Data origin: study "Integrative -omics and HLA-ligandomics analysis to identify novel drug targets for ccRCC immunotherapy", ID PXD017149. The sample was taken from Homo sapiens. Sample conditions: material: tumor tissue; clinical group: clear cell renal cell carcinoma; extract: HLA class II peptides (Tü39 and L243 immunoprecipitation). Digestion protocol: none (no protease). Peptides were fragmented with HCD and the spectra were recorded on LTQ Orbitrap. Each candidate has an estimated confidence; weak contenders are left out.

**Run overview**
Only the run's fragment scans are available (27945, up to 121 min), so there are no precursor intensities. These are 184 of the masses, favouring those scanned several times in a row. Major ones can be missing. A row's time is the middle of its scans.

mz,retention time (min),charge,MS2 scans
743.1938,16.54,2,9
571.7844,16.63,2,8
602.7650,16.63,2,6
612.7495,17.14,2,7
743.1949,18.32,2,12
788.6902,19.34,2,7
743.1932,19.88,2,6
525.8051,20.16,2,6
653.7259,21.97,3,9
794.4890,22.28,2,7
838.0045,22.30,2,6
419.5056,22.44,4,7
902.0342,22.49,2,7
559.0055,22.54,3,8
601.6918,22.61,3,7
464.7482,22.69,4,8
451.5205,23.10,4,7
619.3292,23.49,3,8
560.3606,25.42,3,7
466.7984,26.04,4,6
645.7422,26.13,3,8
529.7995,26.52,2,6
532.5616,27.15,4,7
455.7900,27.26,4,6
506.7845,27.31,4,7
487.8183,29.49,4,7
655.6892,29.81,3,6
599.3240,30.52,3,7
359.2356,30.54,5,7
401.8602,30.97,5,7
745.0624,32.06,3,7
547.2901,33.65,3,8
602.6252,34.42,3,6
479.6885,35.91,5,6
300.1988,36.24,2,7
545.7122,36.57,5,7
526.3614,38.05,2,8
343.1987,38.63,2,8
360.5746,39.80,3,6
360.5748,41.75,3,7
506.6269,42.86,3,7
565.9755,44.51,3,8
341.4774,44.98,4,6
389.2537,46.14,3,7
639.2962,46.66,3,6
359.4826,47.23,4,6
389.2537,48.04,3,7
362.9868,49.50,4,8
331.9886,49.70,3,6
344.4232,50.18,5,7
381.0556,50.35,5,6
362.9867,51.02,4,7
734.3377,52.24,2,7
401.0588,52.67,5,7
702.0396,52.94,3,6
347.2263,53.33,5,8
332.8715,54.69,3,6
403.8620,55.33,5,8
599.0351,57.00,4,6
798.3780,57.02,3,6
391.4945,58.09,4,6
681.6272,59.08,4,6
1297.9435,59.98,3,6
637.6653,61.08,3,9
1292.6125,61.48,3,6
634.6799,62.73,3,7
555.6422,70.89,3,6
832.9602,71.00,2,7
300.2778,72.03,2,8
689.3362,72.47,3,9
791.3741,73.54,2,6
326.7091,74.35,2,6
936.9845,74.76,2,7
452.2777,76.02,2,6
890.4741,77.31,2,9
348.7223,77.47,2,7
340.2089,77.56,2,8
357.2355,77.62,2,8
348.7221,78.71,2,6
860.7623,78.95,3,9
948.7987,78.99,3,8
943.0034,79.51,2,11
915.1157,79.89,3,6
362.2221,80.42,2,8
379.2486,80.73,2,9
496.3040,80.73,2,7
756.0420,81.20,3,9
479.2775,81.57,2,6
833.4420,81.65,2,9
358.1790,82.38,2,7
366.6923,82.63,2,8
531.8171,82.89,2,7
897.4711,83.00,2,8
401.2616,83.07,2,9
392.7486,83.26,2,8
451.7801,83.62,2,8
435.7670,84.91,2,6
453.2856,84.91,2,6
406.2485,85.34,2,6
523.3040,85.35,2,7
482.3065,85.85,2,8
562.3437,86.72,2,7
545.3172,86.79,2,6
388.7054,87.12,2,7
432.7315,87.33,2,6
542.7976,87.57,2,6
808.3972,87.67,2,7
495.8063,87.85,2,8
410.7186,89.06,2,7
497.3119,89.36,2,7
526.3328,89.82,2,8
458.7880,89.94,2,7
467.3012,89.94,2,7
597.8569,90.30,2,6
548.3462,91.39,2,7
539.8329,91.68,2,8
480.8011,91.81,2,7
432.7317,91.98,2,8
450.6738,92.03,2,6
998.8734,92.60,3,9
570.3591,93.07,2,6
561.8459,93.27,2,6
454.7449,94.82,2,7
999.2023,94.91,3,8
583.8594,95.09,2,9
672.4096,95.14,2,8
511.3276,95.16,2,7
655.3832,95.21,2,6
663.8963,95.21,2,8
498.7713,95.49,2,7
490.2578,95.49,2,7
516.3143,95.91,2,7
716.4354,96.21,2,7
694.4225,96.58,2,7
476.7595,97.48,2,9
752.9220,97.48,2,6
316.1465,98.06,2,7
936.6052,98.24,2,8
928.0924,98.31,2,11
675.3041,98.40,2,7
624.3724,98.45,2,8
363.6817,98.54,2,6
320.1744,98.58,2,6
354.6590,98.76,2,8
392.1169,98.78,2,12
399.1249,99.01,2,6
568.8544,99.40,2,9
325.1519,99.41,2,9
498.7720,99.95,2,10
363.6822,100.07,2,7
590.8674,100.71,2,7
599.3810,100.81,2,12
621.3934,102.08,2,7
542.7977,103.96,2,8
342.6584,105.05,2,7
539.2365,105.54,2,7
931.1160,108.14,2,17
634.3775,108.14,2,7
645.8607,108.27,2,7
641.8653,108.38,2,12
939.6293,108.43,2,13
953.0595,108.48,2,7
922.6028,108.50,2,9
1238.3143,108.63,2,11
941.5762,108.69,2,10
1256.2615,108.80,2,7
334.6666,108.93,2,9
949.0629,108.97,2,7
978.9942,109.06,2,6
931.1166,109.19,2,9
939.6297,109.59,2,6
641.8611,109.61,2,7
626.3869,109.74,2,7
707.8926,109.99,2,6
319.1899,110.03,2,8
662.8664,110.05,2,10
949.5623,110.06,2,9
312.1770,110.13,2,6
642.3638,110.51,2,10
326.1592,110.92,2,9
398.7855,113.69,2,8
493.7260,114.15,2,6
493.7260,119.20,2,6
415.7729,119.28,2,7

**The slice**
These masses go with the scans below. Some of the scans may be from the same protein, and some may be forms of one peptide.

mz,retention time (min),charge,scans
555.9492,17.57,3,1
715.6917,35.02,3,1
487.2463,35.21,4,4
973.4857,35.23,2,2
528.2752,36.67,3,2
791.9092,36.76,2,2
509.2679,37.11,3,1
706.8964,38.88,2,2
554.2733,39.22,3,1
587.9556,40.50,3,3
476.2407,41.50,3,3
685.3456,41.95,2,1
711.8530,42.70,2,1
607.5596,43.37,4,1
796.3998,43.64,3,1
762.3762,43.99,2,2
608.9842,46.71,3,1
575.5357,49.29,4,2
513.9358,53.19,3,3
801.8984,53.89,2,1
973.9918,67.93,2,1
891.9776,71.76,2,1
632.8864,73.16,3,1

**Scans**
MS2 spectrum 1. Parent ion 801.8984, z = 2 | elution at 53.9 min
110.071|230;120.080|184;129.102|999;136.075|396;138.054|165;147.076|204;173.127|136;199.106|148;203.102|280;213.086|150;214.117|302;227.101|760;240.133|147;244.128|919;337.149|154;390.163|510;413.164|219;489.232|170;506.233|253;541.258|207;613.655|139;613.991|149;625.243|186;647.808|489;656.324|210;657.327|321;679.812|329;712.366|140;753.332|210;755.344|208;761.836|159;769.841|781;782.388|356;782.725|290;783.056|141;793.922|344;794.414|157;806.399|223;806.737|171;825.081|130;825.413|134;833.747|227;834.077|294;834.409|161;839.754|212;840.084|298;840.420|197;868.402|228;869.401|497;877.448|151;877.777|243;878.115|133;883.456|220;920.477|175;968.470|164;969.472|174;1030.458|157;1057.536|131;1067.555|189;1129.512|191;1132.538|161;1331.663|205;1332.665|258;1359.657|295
Peak labels: 147.076 [y1+], 244.128 [y2+], 1030.458 [y9+], 1129.512 [y10+], 214.117 [b2+], 1359.657 [b12+], 227.101 [y2-NH3+], 1331.663 [a12+], 120.080 [imm(F)], 1332.665 [a12+ iso1]
Suggested sequence: VNIFVTDRNDNAPQ (prob. 90%)
From: Protocadherin gamma-C3 (PCDHGC3, Q9UN70)

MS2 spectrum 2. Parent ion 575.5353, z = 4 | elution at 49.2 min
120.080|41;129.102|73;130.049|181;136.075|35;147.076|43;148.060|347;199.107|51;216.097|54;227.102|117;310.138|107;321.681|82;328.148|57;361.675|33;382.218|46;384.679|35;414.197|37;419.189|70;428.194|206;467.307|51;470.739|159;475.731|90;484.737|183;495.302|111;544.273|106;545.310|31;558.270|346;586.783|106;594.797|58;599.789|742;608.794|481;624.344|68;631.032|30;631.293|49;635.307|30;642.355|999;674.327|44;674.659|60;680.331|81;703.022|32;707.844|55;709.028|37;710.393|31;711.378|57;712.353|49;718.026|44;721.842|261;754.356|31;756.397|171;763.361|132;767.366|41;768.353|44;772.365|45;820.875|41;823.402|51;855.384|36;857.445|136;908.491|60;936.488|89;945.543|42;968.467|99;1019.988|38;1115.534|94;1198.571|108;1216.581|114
Peak labels: 148.060 [y1+], 642.355 [y6+], 321.681 [y6++], 756.397 [y7+], 857.445 [y8+], 631.293 [b5+], 768.353 [b6+], 384.679 [b6++], 855.384 [b7+], 428.194 [b7++], 968.467 [b8+], 484.737 [b8++], 1115.534 [b9+], 558.270 [b9++], 1216.581 [b10+], 608.794 [b10++], 721.842 [b12++], 772.365 [b13++], 1019.988 [b18++], 680.331 [b18+++], 718.026 [b19+++], 130.049 [y1-H2O+], 624.344 [y6-H2O+], 419.189 [b7-H2O++], 475.731 [b8-H2O++], 1198.571 [b10-H2O+], 599.789 [b10-H2O++], 763.361 [b13-H2O++], 820.875 [b14-NH3++], 310.138 [a3+], 199.107 [internal-TP], 216.097 [internal-TN], 227.102 [internal-EP], 328.148 [internal-TPE], 382.218 [internal-PRAG], 495.302 [internal-PRAGL], 120.080 [imm(F)]
Suggested sequence: [Gln->pyro-Glu]-QEPHRHSIFTPETNPRAGLE (prob. 99%)
From: Plasminogen (PLG, P00747)

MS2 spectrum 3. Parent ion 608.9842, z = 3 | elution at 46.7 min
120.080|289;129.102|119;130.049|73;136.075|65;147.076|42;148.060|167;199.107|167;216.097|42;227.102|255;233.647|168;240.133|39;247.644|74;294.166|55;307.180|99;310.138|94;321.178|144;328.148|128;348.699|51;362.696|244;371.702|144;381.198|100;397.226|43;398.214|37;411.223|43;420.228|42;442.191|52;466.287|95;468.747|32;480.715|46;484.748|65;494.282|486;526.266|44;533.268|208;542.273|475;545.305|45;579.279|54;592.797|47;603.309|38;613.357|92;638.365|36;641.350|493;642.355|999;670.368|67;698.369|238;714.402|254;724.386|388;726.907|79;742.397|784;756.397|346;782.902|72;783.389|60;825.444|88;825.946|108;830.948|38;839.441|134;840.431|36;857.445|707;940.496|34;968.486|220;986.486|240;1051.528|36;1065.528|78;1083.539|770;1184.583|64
Against scan 2, the neutral mass is about 474.18 Da lighter. Recurring here: scan 2's y1+, y6+, y7+ and y8+. Shifted by that mass, divided by the ion's charge: scan 2's b6+ to 294.166 (b2+ here), b7+ to 381.198 (b3+ here), b8+ to 494.282 (b4+ here), b8++ to 247.644 (b4++ here), b9+ to 641.350 (b5+ here).
Peak labels: 148.060 [y1+], 545.305 [y5+], 642.355 [y6+], 756.397 [y7+], 857.445 [y8+], 986.486 [y9+], 1083.539 [y10+], 542.273 [y10++], 1184.583 [y11+], 592.797 [y11++], 294.166 [b2+], 381.198 [b3+], 494.282 [b4+], 247.644 [b4++], 641.350 [b5+], 321.178 [b5++], 742.397 [b6+], 371.702 [b6++], 839.441 [b7+], 420.228 [b7++], 968.486 [b8+], 484.748 [b8++], 782.902 [b14++], 130.049 [y1-H2O+], 1065.528 [y10-H2O+], 533.268 [y10-H2O++], 724.386 [b6-H2O+], 362.696 [b6-H2O++], 411.223 [b7-H2O++], 1051.528 [b9-H2O+], 526.266 [b9-H2O++], 466.287 [a4+], 613.357 [a5+], 714.402 [a6+], 940.496 [a8+], 603.309 [p-NH3+++], 199.107 [internal-TP], 216.097 [internal-TN], 227.102 [internal-PE], 310.138 [internal-TPE-H2O], 328.148 [internal-TPE], 442.191 [internal-PETN], 120.080 [imm(F)]
Suggested sequence: RHSIFTPETNPRAGLE (prob. 99%)
From: Plasminogen (PLG, P00747)

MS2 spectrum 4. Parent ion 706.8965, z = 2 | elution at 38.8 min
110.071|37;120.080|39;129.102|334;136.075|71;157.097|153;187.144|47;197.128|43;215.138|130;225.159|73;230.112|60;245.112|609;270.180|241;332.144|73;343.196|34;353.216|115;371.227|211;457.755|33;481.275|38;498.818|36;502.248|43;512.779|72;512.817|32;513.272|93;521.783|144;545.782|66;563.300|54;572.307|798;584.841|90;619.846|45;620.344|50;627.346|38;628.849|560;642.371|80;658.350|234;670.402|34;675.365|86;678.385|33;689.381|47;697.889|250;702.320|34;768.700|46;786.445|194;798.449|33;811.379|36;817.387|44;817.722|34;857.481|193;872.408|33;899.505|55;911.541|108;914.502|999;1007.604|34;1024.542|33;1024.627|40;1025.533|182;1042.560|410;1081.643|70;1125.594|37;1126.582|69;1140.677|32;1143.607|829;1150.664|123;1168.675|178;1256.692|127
Peak labels: 245.112 [y2+], 332.144 [y3+], 502.248 [y5+], 658.350 [y6+], 786.445 [y7+], 857.481 [y8+], 914.502 [y9+], 457.755 [y9++], 1042.560 [y10+], 521.783 [y10++], 1143.607 [y11+], 572.307 [y11++], 1256.692 [y12+], 628.849 [y12++], 678.385 [y13++], 157.097 [b2+], 270.180 [b3+], 371.227 [b4+], 627.346 [b7+], 911.541 [b9+], 1024.627 [b10+], 512.817 [b10++], 1081.643 [b11+], 1168.675 [b12+], 584.841 [b12++], 1024.542 [y10-H2O+], 1025.533 [y10-NH3+], 512.779 [y10-H2O++], 513.272 [y10-NH3++], 1125.594 [y11-H2O+], 1126.582 [y11-NH3+], 563.300 [y11-H2O++], 619.846 [y12-H2O++], 353.216 [b4-H2O+], 481.275 [b5-H2O+], 1007.604 [b10-NH3+], 1150.664 [b12-H2O+], 129.102 [a2+], 1140.677 [a12+], 697.889 [p-H2O++], 187.144 [internal-IT-CO], 197.128 [internal-IT-H2O], 215.138 [internal-IT], 230.112 [internal-TQ], 343.196 [internal-ITQ], 620.344 [y12-H2O++ iso1]
Suggested sequence: GVITQGAKRIGSPE (prob. 99%)
From: EGF-like repeat and discoidin I-like domain-containing protein 3 (EDIL3, O43854)

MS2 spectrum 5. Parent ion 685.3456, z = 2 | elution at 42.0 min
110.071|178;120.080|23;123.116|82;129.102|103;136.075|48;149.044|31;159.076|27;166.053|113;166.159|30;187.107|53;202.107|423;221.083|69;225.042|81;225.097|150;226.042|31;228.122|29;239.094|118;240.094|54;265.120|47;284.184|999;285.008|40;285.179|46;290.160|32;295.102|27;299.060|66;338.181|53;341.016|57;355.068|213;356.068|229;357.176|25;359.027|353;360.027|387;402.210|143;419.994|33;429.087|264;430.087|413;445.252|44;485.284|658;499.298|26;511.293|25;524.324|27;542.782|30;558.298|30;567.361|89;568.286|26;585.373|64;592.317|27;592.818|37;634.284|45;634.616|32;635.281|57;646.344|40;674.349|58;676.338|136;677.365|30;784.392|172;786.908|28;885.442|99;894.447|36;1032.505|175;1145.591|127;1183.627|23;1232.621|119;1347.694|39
Peak labels: 558.298 [y5+], 784.392 [y7+], 885.442 [y8+], 1032.505 [y9+], 1145.591 [y10+], 1232.621 [y11+], 225.097 [b2+], 338.181 [b3+], 568.286 [b5-H2O+], 676.338 [p-H2O++], 110.071 [imm(H)], 120.080 [imm(F)]
Suggested sequence: HSIFTPETNPRA (prob. 99%)
From: Plasminogen (PLG, P00747)

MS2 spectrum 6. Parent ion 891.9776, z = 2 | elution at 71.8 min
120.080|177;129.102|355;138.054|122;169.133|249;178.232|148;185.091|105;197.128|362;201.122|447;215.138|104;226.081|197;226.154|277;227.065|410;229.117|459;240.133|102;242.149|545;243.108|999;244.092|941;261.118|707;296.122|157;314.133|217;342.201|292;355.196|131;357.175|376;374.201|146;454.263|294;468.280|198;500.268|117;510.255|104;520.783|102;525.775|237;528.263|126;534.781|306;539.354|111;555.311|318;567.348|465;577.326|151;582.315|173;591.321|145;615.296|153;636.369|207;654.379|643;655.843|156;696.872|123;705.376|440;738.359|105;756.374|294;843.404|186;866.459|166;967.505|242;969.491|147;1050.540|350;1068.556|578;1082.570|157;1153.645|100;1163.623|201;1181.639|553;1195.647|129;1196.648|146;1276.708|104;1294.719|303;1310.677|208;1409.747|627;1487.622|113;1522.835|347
Peak labels: 261.118 [y2+], 374.201 [y3+], 197.128 [b2+], 454.263 [b4+], 567.348 [b5+], 654.379 [b6+], 866.459 [b8+], 967.505 [b9+], 1068.556 [b10+], 534.781 [b10++], 1181.639 [b11+], 591.321 [b11++], 1294.719 [b12+], 1409.747 [b13+], 705.376 [b13++], 1522.835 [b14+], 243.108 [y2-H2O+], 244.092 [y2-NH3+], 357.175 [y3-NH3+], 636.369 [b6-H2O+], 1050.540 [b10-H2O+], 525.775 [b10-H2O++], 1163.623 [b11-H2O+], 582.315 [b11-H2O++], 1276.708 [b12-H2O+], 169.133 [a2+], 539.354 [a5+], 1153.645 [a11+], 185.091 [internal-SP], 201.122 [internal-IS], 215.138 [internal-TL], 226.154 [internal-PK], 229.117 [internal-LD], 242.149 [internal-LQ], 296.122 [internal-PDT-H2O], 314.133 [internal-PDT], 342.201 [internal-LLD], 355.196 [internal-PKE], 468.280 [internal-PKEI], 528.263 [internal-PDTTL], 555.311 [internal-PKEIS]
Suggested sequence: VPKEISPDTTLLDLQN (prob. 99%)
From: Biglycan (BGN, P21810)

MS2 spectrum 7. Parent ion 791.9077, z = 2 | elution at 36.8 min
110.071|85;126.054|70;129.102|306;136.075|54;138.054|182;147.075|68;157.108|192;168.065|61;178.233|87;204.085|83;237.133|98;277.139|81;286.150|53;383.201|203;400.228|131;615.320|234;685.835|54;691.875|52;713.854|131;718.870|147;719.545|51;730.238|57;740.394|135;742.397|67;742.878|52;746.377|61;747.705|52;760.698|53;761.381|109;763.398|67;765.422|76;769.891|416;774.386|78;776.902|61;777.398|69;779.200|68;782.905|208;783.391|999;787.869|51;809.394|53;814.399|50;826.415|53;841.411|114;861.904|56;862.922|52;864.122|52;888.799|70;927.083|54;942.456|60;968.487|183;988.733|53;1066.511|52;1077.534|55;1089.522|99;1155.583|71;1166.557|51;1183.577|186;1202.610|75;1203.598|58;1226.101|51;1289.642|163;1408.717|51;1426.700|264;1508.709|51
Relative to scan 3, this peptide measures about 242.13 Da lighter. Recurring here: that scan's b6+ and b8+. Shifted by that mass: that scan's y6+ to 400.228 (y4+ here), y8+ to 615.320 (y6+ here), y10+ to 841.411 (y8+ here), y11+ to 942.456 (y9+ here).
Peak labels: 147.075 [y2+], 400.228 [y4+], 615.320 [y6+], 841.411 [y8+], 942.456 [y9+], 1089.522 [y10+], 1202.610 [y11+], 1289.642 [y12+], 1426.700 [y13+], 713.854 [y13++], 742.397 [b6+], 968.487 [b8+], 1183.577 [b10+], 718.870 [b12++], 286.150 [y3-NH3+], 383.201 [y4-NH3+], 277.139 [b2-NH3+], 1166.557 [b10-NH3+], 1155.583 [a10+], 782.905 [p-H2O++], 783.391 [p-NH3++], 110.071 [imm(H)]
Suggested sequence: RHSIFTPETNPRAG (prob. 99%)
From: Plasminogen (PLG, P00747)

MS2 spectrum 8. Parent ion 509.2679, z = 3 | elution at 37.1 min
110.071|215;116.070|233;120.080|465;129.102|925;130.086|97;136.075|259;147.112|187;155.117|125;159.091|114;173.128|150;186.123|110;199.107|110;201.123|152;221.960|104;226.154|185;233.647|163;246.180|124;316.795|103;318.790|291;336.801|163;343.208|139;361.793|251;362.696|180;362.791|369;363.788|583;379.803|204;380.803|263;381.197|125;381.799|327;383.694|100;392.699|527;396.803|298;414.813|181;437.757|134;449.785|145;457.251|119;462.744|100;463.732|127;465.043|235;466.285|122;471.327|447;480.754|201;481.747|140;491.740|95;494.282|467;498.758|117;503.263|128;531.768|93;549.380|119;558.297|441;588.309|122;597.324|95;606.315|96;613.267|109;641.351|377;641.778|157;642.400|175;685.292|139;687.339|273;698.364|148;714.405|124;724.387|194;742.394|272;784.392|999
Compared with scan 7, the neutral mass is about 57.02 Da lighter. Recurring here: scan 7's b6+. Moved by the same mass: scan 7's y4+ to 343.208 (y3+ here), y6+ to 558.297 (y5+ here), y8+ to 784.392 (y7+ here).
Peak labels: 343.208 [y3+], 457.251 [y4+], 558.297 [y5+], 687.339 [y6+], 784.392 [y7+], 392.699 [y7++], 381.197 [b3+], 494.282 [b4+], 641.351 [b5+], 742.394 [b6+], 383.694 [y7-H2O++], 724.387 [b6-H2O+], 362.696 [b6-H2O++], 466.285 [a4+], 714.405 [a6+], 503.263 [p-H2O+++], 110.071 [imm(H)], 120.080 [imm(F)]
Suggested sequence: RHSIFTPETNPRA (prob. 99%)
From: Plasminogen (PLG, P00747)

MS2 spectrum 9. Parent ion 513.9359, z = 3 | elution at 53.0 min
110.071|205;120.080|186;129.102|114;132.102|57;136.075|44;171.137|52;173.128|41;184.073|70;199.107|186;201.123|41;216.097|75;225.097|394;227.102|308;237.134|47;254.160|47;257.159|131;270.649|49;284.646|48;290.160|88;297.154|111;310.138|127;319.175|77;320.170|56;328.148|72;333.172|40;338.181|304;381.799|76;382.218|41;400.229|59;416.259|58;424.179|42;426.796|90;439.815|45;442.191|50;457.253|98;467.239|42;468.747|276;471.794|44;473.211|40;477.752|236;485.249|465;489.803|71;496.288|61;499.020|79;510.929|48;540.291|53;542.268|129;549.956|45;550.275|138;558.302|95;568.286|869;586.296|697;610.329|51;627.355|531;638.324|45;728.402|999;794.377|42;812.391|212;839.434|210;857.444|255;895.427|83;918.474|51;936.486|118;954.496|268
Compared with scan 5, the neutral mass is about 170.11 Da heavier. Recurring here: scan 5's b2+ and b3+. Shifted by that mass: scan 5's y5+ to 728.402 (y7+ here), y7+ to 954.496 (y9+ here).
Peak labels: 132.102 [y1+], 416.259 [y4+], 257.159 [y5++], 627.355 [y6+], 728.402 [y7+], 857.444 [y8+], 954.496 [y9+], 477.752 [y9++], 225.097 [b2+], 338.181 [b3+], 485.249 [b4+], 586.296 [b5+], 812.391 [b7+], 496.288 [y5-NH3+], 610.329 [y6-NH3+], 839.434 [y8-H2O+], 936.486 [y9-H2O+], 468.747 [y9-H2O++], 320.170 [b3-H2O+], 467.239 [b4-H2O+], 568.286 [b5-H2O+], 284.646 [b5-H2O++], 333.172 [b6-H2O++], 794.377 [b7-H2O+], 895.427 [b8-H2O+], 457.253 [a4+], 558.302 [a5+], 173.128 [internal-SI-CO], 199.107 [internal-TP], 201.123 [internal-SI], 216.097 [internal-TN], 227.102 [internal-PE], 254.160 [internal-PR], 310.138 [internal-TPE-H2O], 328.148 [internal-TPE], 382.218 [internal-PRAG], 442.191 [internal-PETN], 110.071 [imm(H)], 120.080 [imm(F)]
Suggested sequence: HSIFTPETNPRAGL (prob. 99%)
From: Plasminogen (PLG, P00747)

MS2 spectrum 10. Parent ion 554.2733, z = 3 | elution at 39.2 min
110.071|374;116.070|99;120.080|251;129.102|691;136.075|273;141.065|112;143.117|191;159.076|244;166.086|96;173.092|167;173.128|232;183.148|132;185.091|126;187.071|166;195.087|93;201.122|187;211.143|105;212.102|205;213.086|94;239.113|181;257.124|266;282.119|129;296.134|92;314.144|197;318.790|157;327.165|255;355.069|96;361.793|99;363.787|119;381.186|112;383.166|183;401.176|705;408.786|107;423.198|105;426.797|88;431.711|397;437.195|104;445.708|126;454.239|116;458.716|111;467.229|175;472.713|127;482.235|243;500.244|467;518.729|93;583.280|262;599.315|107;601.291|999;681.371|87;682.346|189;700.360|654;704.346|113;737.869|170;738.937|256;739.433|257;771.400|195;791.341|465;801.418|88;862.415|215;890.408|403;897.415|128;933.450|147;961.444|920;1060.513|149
Peak labels: 257.124 [y2+], 314.144 [y3+], 401.176 [y4+], 500.244 [y5+], 601.291 [y6+], 700.360 [y7+], 771.400 [y8+], 599.315 [y12++], 454.239 [y13+++], 737.869 [y14++], 187.071 [b2+], 791.341 [b7+], 890.408 [b8+], 445.708 [b8++], 961.444 [b9+], 1060.513 [b10+], 239.113 [y2-H2O+], 296.134 [y3-H2O+], 383.166 [y4-H2O+], 482.235 [y5-H2O+], 583.280 [y6-H2O+], 682.346 [y7-H2O+], 437.195 [b8-NH3++], 472.713 [b9-NH3++], 159.076 [a2+], 862.415 [a8+], 933.450 [a9+], 173.128 [internal-VT-CO], 195.087 [internal-GH], 201.122 [internal-VT], 282.119 [internal-SGH], 381.186 [internal-VSGH], 110.071 [imm(H)], 136.075 [imm(Y)]
Suggested sequence: GENYRGNVAVTVSGHT (prob. 99%)
From: Plasminogen (PLG, P00747)

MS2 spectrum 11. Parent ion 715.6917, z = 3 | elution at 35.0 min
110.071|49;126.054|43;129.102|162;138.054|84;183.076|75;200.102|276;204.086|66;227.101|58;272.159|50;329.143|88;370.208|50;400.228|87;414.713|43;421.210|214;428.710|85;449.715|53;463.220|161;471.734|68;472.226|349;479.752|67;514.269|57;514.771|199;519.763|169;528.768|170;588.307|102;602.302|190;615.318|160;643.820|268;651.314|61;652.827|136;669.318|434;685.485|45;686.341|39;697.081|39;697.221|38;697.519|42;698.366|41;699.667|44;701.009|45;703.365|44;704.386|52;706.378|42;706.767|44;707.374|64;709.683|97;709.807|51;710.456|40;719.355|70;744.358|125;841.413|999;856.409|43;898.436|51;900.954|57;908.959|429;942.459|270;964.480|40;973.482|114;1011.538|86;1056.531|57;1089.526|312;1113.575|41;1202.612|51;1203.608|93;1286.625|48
Compared with scan 7, this peptide measures about 562.25 Da heavier. Recurring here: that scan's y4+, y6+, y8+, y9+, y10+ and y11+.
Peak labels: 400.228 [y4+], 514.269 [y5+], 615.318 [y6+], 744.358 [y7+], 841.413 [y8+], 421.210 [y8++], 942.459 [y9+], 471.734 [y9++], 1089.526 [y10+], 1202.612 [y11+], 908.959 [y16++], 973.482 [y17++], 200.102 [b2+], 329.143 [b3+], 719.355 [b6+], 856.409 [b7+], 428.710 [b7++], 472.226 [b8++], 1056.531 [b9+], 528.768 [b9++], 602.302 [b10++], 652.827 [b11++], 964.480 [y17-H2O++], 183.076 [b2-NH3+], 463.220 [b8-H2O++], 519.763 [b9-H2O++], 1286.625 [b11-H2O+], 643.820 [b11-H2O++], 709.683 [p-H2O+++], 227.101 [internal-EP], 110.071 [imm(H)]
Suggested sequence: AQEPHRHSIFTPETNPRAG (prob. 99%)
From: Plasminogen (PLG, P00747)

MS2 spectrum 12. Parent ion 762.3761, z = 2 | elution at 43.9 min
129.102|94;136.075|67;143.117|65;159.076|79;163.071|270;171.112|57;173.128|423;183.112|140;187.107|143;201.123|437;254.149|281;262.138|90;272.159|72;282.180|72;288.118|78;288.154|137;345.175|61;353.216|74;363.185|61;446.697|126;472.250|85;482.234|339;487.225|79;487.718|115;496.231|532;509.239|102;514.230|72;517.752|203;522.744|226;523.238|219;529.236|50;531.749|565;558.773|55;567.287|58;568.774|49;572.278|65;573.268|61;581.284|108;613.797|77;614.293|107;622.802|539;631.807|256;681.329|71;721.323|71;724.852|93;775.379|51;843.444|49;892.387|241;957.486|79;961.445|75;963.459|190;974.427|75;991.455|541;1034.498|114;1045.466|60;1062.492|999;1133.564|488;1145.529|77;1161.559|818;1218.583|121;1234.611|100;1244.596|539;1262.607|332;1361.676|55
Peak labels: 163.071 [y2+], 262.138 [y3+], 363.185 [y4+], 159.076 [b2+], 288.118 [b3+], 721.323 [b6+], 892.387 [b8+], 446.697 [b8++], 991.455 [b9+], 496.231 [b9++], 1062.492 [b10+], 531.749 [b10++], 1161.559 [b11+], 581.284 [b11++], 1262.607 [b12+], 631.807 [b12++], 1361.676 [b13+], 724.852 [b14++], 345.175 [y4-H2O+], 974.427 [b9-NH3+], 487.225 [b9-H2O++], 487.718 [b9-NH3++], 1045.466 [b10-NH3+], 522.744 [b10-H2O++], 523.238 [b10-NH3++], 572.278 [b11-H2O++], 1244.596 [b12-H2O+], 622.802 [b12-H2O++], 963.459 [a9+], 1034.498 [a10+], 1133.564 [a11+], 1234.611 [a12+], 143.117 [internal-VA-CO], 171.112 [internal-VA], 173.128 [internal-VT-CO], 183.112 [internal-VT-H2O], 187.107 [internal-VS], 201.123 [internal-VT], 254.149 [internal-AVT-H2O], 272.159 [internal-AVT], 288.154 [internal-TVS], 136.075 [imm(Y)]
Suggested sequence: TGENYRGNVAVTVSG (prob. 99%)
From: Plasminogen (PLG, P00747)

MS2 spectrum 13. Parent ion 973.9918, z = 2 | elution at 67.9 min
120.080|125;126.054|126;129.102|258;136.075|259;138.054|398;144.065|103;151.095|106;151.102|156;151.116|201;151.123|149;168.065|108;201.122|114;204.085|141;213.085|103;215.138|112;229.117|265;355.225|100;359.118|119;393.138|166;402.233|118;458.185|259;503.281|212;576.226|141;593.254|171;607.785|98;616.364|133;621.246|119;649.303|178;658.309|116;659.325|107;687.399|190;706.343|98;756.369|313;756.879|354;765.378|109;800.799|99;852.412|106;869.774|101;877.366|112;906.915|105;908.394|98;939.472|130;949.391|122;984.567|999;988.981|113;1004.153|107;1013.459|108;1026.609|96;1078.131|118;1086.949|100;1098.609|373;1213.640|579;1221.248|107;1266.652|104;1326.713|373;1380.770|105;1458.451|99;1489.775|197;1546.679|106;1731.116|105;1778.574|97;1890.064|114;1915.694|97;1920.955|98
Peak labels: 402.233 [y4+], 503.281 [y5+], 616.364 [y6+], 687.399 [y7+], 984.567 [y10+], 1098.609 [y11+], 1213.640 [y12+], 1326.713 [y13+], 1489.775 [y14+], 229.117 [b2+], 458.185 [b4+], 621.246 [b5+], 129.102 [y1-H2O+], 201.122 [a2+], 593.254 [a5+], 359.118 [internal-END], 393.138 [internal-NDY], 136.075 [imm(Y)]
Suggested sequence: VENDYIDNPSLALTTGPK (prob. 99%)
From: Protein sprouty homolog 4 (SPRY4, Q9C004)

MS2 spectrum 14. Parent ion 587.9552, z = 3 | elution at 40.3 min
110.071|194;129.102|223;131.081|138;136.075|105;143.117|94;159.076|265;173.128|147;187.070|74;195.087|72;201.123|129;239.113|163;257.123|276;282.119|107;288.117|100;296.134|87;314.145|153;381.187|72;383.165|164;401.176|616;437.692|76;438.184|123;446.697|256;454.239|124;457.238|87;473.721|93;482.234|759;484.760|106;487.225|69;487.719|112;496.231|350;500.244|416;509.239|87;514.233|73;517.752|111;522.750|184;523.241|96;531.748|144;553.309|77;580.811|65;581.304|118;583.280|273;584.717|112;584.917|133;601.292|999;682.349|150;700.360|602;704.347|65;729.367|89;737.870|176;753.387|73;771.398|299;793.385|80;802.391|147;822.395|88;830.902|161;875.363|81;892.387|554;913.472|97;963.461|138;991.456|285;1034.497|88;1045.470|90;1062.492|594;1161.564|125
Compared with scan 10, the neutral mass is about 101.05 Da heavier. Recurring here: that scan's y2+, y3+, y4+, y5+, y6+, y7+, y8+ and y14++. Moved by the same mass, divided by the ion's charge: scan 10's b2+ to 288.117 (b3+ here), b7+ to 892.387 (b8+ here), b8+ to 991.456 (b9+ here), b8++ to 496.231 (b9++ here), b9+ to 1062.492 (b10+ here).
Peak labels: 257.123 [y2+], 314.145 [y3+], 401.176 [y4+], 500.244 [y5+], 601.292 [y6+], 700.360 [y7+], 771.398 [y8+], 737.870 [y14++], 802.391 [y15++], 830.902 [y16++], 159.076 [b2+], 288.117 [b3+], 892.387 [b8+], 446.697 [b8++], 991.456 [b9+], 496.231 [b9++], 1062.492 [b10+], 531.748 [b10++], 1161.564 [b11+], 239.113 [y2-H2O+], 296.134 [y3-H2O+], 383.165 [y4-H2O+], 482.234 [y5-H2O+], 583.280 [y6-H2O+], 682.349 [y7-H2O+], 753.387 [y8-H2O+], 793.385 [y15-H2O++], 822.395 [y16-NH3++], 875.363 [b8-NH3+], 437.692 [b8-H2O++], 438.184 [b8-NH3++], 487.225 [b9-H2O++], 487.719 [b9-NH3++], 1045.470 [b10-NH3+], 523.241 [b10-NH3++], 131.081 [a2+], 963.461 [a9+], 1034.497 [a10+], 173.128 [internal-VT-CO], 187.070 [internal-GE], 195.087 [internal-GH], 201.123 [internal-VT], 282.119 [internal-SGH], 381.187 [internal-VSGH], 110.071 [imm(H)], 136.075 [imm(Y)]
Suggested sequence: TGENYRGNVAVTVSGHT (prob. 99%)
From: Plasminogen (PLG, P00747)

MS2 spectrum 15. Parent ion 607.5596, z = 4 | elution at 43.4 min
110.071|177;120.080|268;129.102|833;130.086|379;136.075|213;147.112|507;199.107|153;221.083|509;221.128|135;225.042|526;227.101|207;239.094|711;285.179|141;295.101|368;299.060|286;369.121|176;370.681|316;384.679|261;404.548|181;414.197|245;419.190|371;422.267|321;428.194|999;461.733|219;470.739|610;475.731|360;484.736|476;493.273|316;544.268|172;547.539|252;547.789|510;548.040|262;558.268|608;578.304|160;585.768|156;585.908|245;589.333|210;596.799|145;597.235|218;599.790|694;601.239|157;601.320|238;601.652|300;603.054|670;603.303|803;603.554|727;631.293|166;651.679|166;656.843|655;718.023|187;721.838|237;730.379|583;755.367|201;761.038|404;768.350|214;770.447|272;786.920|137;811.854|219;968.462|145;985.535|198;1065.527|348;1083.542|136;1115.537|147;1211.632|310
Against scan 2, this peptide measures about 128.10 Da heavier. Shared peaks include that scan's b6++, b7++, b8+, b8++, b9+, b9++, b12++ and b19+++. Moved by the same mass: that scan's y6+ to 770.447 (y7+ here), y8+ to 985.535 (y9+ here).
Peak labels: 147.112 [y1+], 770.447 [y7+], 985.535 [y9+], 493.273 [y9++], 1211.632 [y11+], 404.548 [y11+++], 656.843 [y12++], 730.379 [y13++], 786.920 [y14++], 651.679 [y17+++], 547.539 [y19++++], 631.293 [b5+], 768.350 [b6+], 384.679 [b6++], 428.194 [b7++], 968.462 [b8+], 484.736 [b8++], 1115.537 [b9+], 558.268 [b9++], 721.838 [b12++], 718.023 [b19+++], 761.038 [b20+++], 129.102 [y1-H2O+], 130.086 [y1-NH3+], 419.190 [b7-H2O++], 475.731 [b8-H2O++], 599.790 [b10-H2O++], 603.054 [p-H2O++++], 603.303 [p-NH3++++], 199.107 [internal-TP], 227.101 [internal-EP], 110.071 [imm(H)], 120.080 [imm(F)], 547.789 [y19++++ iso1], 548.040 [y19++++ iso2], 603.554 [p-NH3++++ iso1]
Suggested sequence: [Gln->pyro-Glu]-QEPHRHSIFTPETNPRAGLEK (prob. 99%)
From: Plasminogen (PLG, P00747)

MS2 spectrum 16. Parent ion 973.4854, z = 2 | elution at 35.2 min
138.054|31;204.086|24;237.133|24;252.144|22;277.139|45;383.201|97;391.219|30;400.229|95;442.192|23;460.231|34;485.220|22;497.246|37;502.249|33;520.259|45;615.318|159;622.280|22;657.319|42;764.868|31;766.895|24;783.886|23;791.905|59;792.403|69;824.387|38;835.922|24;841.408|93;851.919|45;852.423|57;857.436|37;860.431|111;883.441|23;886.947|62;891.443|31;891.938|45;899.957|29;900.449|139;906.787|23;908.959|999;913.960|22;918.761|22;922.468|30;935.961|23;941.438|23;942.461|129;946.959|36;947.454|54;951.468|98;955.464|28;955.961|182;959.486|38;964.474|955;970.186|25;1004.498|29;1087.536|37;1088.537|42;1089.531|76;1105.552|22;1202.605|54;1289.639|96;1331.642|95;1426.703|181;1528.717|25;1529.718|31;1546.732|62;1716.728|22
Compared with scan 11, this peptide measures about 199.10 Da lighter. Recurring here: scan 11's y4+, y6+, y8+, y9+, y10+ and y16++. Shifted by that mass: that scan's b6+ to 520.259 (b4+ here), b7+ to 657.319 (b5+ here), b9+ to 857.436 (b7+ here).
Peak labels: 400.229 [y4+], 615.318 [y6+], 841.408 [y8+], 942.461 [y9+], 1089.531 [y10+], 1289.639 [y12+], 1426.703 [y13+], 791.905 [y14++], 860.431 [y15++], 908.959 [y16++], 520.259 [b4+], 657.319 [b5+], 857.436 [b7+], 1004.498 [b8+], 1105.552 [b9+], 1202.605 [b10+], 1331.642 [b11+], 1546.732 [b13+], 900.449 [b15++], 935.961 [b16++], 383.201 [y4-NH3+], 497.246 [y5-NH3+], 824.387 [y8-NH3+], 851.919 [y15-NH3++], 899.957 [y16-H2O++], 502.249 [b4-H2O+], 1087.536 [b9-H2O+], 1088.537 [b9-NH3+], 1528.717 [b13-H2O+], 1529.718 [b13-NH3+], 764.868 [b13-H2O++], 891.443 [b15-H2O++], 891.938 [b15-NH3++], 964.474 [p-H2O++], 391.219 [internal-PHR], 442.192 [internal-PETN], 792.403 [y14++ iso1], 852.423 [y15-NH3++ iso1]
Suggested sequence: EPHRHSIFTPETNPRAG (prob. 99%)
From: Plasminogen (PLG, P00747)

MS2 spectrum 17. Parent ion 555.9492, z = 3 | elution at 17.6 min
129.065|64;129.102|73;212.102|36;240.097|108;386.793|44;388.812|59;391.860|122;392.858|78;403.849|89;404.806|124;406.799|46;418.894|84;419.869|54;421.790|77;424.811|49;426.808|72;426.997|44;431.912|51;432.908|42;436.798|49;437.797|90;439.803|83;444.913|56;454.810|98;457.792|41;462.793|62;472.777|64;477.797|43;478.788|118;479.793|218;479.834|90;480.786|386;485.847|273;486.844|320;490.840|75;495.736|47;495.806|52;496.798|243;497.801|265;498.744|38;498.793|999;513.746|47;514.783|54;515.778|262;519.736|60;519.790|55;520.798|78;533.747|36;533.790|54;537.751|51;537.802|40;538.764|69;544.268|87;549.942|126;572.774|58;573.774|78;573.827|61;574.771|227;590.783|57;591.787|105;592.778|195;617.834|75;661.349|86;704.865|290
Peak labels: 617.834 [y11++], 661.349 [y12++], 704.865 [y13++], 538.764 [b10++], 129.102 [y1-H2O+], 240.097 [b2-H2O+], 549.942 [p-H2O+++]
Suggested sequence: EQSSSSVKKDETNVK (prob. 90%)
From: Heterogeneous nuclear ribonucleoproteins C1/C2 (HNRNPC, P07910)

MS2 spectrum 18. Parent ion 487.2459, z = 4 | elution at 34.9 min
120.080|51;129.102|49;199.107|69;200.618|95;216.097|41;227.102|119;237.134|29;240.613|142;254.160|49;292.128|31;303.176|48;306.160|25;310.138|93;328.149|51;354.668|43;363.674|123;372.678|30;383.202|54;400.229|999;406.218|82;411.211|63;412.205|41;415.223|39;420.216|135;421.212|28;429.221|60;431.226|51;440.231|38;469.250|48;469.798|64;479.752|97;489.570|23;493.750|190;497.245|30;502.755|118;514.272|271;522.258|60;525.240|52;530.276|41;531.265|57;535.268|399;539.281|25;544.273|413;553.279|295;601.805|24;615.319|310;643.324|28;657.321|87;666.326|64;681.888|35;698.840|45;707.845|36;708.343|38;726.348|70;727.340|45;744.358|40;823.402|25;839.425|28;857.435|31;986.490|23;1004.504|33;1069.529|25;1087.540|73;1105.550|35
Same neutral mass as scan 16, at another charge and at about the same time. Shared peaks include that scan's b5+, b7+, b8+, b9+, y4+ and y6+.
Peak labels: 303.176 [y3+], 400.229 [y4+], 200.618 [y4++], 514.272 [y5+], 615.319 [y6+], 421.212 [y8++], 227.102 [b2+], 657.321 [b5+], 744.358 [b6+], 372.678 [b6++], 857.435 [b7+], 429.221 [b7++], 1004.504 [b8+], 502.755 [b8++], 1105.550 [b9+], 553.279 [b9++], 601.805 [b10++], 666.326 [b11++], 383.202 [y4-NH3+], 497.245 [y5-NH3+], 823.402 [y8-H2O+], 412.205 [y8-H2O++], 726.348 [b6-H2O+], 363.674 [b6-H2O++], 839.425 [b7-H2O+], 420.216 [b7-H2O++], 986.490 [b8-H2O+], 493.750 [b8-H2O++], 1087.540 [b9-H2O+], 544.273 [b9-H2O++], 707.845 [b12-H2O++], 708.343 [b12-NH3++], 199.107 [a2+], 216.097 [internal-TN], 254.160 [internal-PR], 310.138 [internal-TPE-H2O], 328.149 [internal-TPE], 431.226 [internal-HRH], 469.250 [internal-TNPR], 120.080 [imm(F)]
Suggested sequence: EPHRHSIFTPETNPRAG (prob. 99%)
From: Plasminogen (PLG, P00747)

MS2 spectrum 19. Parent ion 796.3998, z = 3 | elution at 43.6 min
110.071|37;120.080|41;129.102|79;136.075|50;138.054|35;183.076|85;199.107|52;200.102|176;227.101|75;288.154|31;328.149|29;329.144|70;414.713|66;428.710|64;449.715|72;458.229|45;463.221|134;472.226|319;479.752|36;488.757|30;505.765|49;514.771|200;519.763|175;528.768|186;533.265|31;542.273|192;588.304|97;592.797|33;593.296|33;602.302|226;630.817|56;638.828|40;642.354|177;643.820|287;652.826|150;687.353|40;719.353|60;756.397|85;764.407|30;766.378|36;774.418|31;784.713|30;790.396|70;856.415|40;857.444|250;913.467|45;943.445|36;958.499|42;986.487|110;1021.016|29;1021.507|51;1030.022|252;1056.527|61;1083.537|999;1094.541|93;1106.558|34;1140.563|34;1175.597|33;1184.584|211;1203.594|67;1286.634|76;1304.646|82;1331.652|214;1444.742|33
Compared with scan 11, this peptide measures about 242.12 Da heavier. Recurring here: scan 11's b6+, b7+, b7++, b8++, b9+, b9++, b10++ and b11++. Shifted by that mass: scan 11's y4+ to 642.354 (y6+ here), y5+ to 756.397 (y7+ here), y6+ to 857.444 (y8+ here), y7+ to 986.487 (y9+ here), y8+ to 1083.537 (y10+ here).
Peak labels: 642.354 [y6+], 756.397 [y7+], 857.444 [y8+], 986.487 [y9+], 1083.537 [y10+], 542.273 [y10++], 1184.584 [y11+], 592.797 [y11++], 1331.652 [y12+], 1444.742 [y13+], 1030.022 [y18++], 1094.541 [y19++], 200.102 [b2+], 329.144 [b3+], 719.353 [b6+], 856.415 [b7+], 428.710 [b7++], 943.445 [b8+], 472.226 [b8++], 1056.527 [b9+], 528.768 [b9++], 1203.594 [b10+], 602.302 [b10++], 1304.646 [b11+], 652.826 [b11++], 533.265 [y10-H2O++], 1021.016 [y18-H2O++], 1021.507 [y18-NH3++], 183.076 [b2-NH3+], 463.221 [b8-H2O++], 519.763 [b9-H2O++], 593.296 [b10-H2O++], 1286.634 [b11-H2O+], 643.820 [b11-H2O++], 1175.597 [a10+], 790.396 [p-H2O+++], 199.107 [internal-TP], 227.101 [internal-EP], 328.149 [internal-TPE], 110.071 [imm(H)], 120.080 [imm(F)]
Suggested sequence: AQEPHRHSIFTPETNPRAGLE (prob. 99%)
From: Plasminogen (PLG, P00747)

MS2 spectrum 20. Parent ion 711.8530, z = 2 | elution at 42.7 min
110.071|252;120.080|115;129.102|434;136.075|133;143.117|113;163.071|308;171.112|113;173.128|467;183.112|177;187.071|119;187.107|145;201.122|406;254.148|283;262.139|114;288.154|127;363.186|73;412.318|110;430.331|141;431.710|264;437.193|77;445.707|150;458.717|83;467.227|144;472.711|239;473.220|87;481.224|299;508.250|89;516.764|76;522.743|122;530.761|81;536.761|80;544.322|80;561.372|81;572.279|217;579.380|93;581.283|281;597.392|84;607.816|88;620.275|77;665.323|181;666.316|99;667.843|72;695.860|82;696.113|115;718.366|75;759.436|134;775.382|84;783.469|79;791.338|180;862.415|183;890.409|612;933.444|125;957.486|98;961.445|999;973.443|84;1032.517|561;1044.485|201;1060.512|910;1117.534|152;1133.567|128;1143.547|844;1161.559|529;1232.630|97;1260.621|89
Compared with scan 12, the neutral mass is about 101.05 Da lighter. The peaks in common include that scan's y2+, y3+ and y4+. Moved by the same mass, divided by the ion's charge: scan 12's b3+ to 187.071 (b2+ here), b6+ to 620.275 (b5+ here), b8+ to 791.338 (b7+ here), b9+ to 890.409 (b8+ here), b9++ to 445.707 (b8++ here).
Peak labels: 163.071 [y2+], 262.139 [y3+], 363.186 [y4+], 187.071 [b2+], 620.275 [b5+], 791.338 [b7+], 890.409 [b8+], 445.707 [b8++], 961.445 [b9+], 481.224 [b9++], 1060.512 [b10+], 530.761 [b10++], 1161.559 [b11+], 581.283 [b11++], 1260.621 [b12+], 437.193 [b8-NH3++], 472.711 [b9-NH3++], 1143.547 [b11-H2O+], 572.279 [b11-H2O++], 665.323 [b13-H2O++], 862.415 [a8+], 933.444 [a9+], 1032.517 [a10+], 1133.567 [a11+], 1232.630 [a12+], 143.117 [internal-VA-CO], 171.112 [internal-VA], 173.128 [internal-VT-CO], 183.112 [internal-VT-H2O], 187.107 [internal-VS], 201.122 [internal-VT], 288.154 [internal-TVS], 136.075 [imm(Y)]
Suggested sequence: GENYRGNVAVTVSG (prob. 99%)
From: Plasminogen (PLG, P00747)

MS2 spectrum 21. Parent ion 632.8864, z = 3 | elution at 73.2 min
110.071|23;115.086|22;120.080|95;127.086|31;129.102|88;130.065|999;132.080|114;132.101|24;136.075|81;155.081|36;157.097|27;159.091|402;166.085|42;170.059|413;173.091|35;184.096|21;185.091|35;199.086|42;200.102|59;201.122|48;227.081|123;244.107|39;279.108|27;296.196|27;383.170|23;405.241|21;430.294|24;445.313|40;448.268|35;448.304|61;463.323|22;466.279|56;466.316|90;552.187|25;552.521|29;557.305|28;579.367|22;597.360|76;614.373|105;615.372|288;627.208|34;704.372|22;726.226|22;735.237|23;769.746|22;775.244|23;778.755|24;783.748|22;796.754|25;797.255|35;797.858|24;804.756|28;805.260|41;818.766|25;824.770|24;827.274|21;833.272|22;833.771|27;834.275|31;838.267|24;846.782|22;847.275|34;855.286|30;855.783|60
Peak labels: 735.237 [y6+], 627.208 [p-NH3+++]
Suggested sequence: EGTEEGGEEEDDEEMDP (prob. 50%)
From: Neurosecretory protein VGF (VGF, O15240), if the peptide is right

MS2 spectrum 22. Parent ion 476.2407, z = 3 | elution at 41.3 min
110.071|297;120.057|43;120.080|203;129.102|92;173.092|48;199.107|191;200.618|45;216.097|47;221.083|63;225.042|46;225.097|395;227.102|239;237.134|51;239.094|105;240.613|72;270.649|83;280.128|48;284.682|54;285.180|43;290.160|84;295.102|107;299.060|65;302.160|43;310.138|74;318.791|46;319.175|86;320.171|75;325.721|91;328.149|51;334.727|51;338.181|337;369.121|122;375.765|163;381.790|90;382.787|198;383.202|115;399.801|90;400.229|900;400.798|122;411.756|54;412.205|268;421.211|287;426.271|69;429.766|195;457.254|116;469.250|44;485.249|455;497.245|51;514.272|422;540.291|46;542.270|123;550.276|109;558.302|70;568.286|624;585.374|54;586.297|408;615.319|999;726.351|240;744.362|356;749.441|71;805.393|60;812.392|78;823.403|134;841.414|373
Relative to scan 5, the neutral mass is about 57.02 Da heavier. Recurring here: scan 5's b2+ and b3+. Shifted by that mass: that scan's y5+ to 615.319 (y6+ here), y7+ to 841.414 (y8+ here).
Peak labels: 400.229 [y4+], 200.618 [y4++], 514.272 [y5+], 615.319 [y6+], 744.362 [y7+], 841.414 [y8+], 421.211 [y8++], 225.097 [b2+], 338.181 [b3+], 485.249 [b4+], 586.297 [b5+], 812.392 [b7+], 383.202 [y4-NH3+], 497.245 [y5-NH3+], 726.351 [y7-H2O+], 823.403 [y8-H2O+], 412.205 [y8-H2O++], 320.171 [b3-H2O+], 568.286 [b5-H2O+], 457.254 [a4+], 558.302 [a5+], 199.107 [internal-TP], 216.097 [internal-TN], 227.102 [internal-PE], 310.138 [internal-TPE-H2O], 328.149 [internal-TPE], 469.250 [internal-TNPR], 110.071 [imm(H)], 120.080 [imm(F)]
Suggested sequence: HSIFTPETNPRAG (prob. 99%)
From: Plasminogen (PLG, P00747)

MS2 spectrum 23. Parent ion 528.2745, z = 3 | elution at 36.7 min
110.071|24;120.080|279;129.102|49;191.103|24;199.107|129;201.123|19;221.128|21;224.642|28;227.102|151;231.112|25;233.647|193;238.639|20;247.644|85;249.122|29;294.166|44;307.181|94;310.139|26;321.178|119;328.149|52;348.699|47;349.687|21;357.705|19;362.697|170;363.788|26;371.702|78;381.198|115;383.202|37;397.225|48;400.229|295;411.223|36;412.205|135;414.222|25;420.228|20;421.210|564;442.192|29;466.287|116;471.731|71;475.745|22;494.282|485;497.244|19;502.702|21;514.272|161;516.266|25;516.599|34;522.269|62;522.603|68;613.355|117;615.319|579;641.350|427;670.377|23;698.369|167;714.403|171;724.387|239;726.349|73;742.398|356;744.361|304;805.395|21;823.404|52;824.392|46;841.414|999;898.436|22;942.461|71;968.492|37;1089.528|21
Same neutral mass as scan 7, at another charge and at about the same time. The peaks in common include that scan's b6+, b8+, y4+, y6+, y8+, y9+ and y10+.
Peak labels: 400.229 [y4+], 514.272 [y5+], 615.319 [y6+], 744.361 [y7+], 841.414 [y8+], 421.210 [y8++], 942.461 [y9+], 471.731 [y9++], 1089.528 [y10+], 294.166 [b2+], 381.198 [b3+], 191.103 [b3++], 494.282 [b4+], 247.644 [b4++], 641.350 [b5+], 321.178 [b5++], 742.398 [b6+], 371.702 [b6++], 420.228 [b7++], 968.492 [b8+], 383.202 [y4-NH3+], 497.244 [y5-NH3+], 726.349 [y7-H2O+], 823.404 [y8-H2O+], 824.392 [y8-NH3+], 412.205 [y8-H2O++], 238.639 [b4-H2O++], 724.387 [b6-H2O+], 362.697 [b6-H2O++], 411.223 [b7-H2O++], 475.745 [b8-H2O++], 466.287 [a4+], 613.355 [a5+], 714.403 [a6+], 522.269 [p-H2O+++], 199.107 [internal-TP], 201.123 [internal-SI], 221.128 [internal-FT-CO], 227.102 [internal-PE], 231.112 [internal-FT-H2O], 249.122 [internal-FT], 310.139 [internal-TPE-H2O], 328.149 [internal-TPE], 442.192 [internal-PETN], 110.071 [imm(H)], 120.080 [imm(F)], 522.603 [p-H2O+++ iso1]
Suggested sequence: RHSIFTPETNPRAG (prob. 99%)
From: Plasminogen (PLG, P00747)

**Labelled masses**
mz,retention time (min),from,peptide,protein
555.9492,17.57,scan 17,EQSSSSVKKDETNVK,HNRNPC
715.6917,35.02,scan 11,AQEPHRHSIFTPETNPRAG,PLG
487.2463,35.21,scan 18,EPHRHSIFTPETNPRAG,PLG
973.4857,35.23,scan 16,EPHRHSIFTPETNPRAG,PLG
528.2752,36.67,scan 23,RHSIFTPETNPRAG,PLG
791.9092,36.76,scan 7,RHSIFTPETNPRAG,PLG
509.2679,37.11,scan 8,RHSIFTPETNPRA,PLG
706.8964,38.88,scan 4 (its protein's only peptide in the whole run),GVITQGAKRIGSPE,EDIL3 (rests on one peptide)
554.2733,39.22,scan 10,GENYRGNVAVTVSGHT,PLG
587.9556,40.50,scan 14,TGENYRGNVAVTVSGHT,PLG
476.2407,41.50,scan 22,HSIFTPETNPRAG,PLG
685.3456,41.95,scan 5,HSIFTPETNPRA,PLG
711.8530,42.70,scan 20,GENYRGNVAVTVSG,PLG
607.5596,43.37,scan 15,[Gln->pyro-Glu]-QEPHRHSIFTPETNPRAGLEK,PLG
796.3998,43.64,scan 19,AQEPHRHSIFTPETNPRAGLE,PLG
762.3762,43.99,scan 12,TGENYRGNVAVTVSG,PLG
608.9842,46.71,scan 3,RHSIFTPETNPRAGLE,PLG
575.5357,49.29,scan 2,[Gln->pyro-Glu]-QEPHRHSIFTPETNPRAGLE,PLG
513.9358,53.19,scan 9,HSIFTPETNPRAGL,PLG
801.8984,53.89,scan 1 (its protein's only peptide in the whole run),VNIFVTDRNDNAPQ,PCDHGC3 (rests on one peptide)
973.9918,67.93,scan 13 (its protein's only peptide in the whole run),VENDYIDNPSLALTTGPK,SPRY4 (rests on one peptide)
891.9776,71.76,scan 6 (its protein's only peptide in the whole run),VPKEISPDTTLLDLQN,BGN (rests on one peptide)
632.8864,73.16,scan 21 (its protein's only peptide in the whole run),EGTEEGGEEEDDEEMDP (uncertain),"VGF, if the peptide is right (rests on one peptide)"

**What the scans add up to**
- Scans 2, 3, 5, 7, 8, 9, 10, 11, 12, 14, 15, 16, 18, 19, 20, 22 and 23: 15 peptides of Plasminogen (PLG, P00747). These scans cover residues 279-295 and 507-528 of its 810 residues.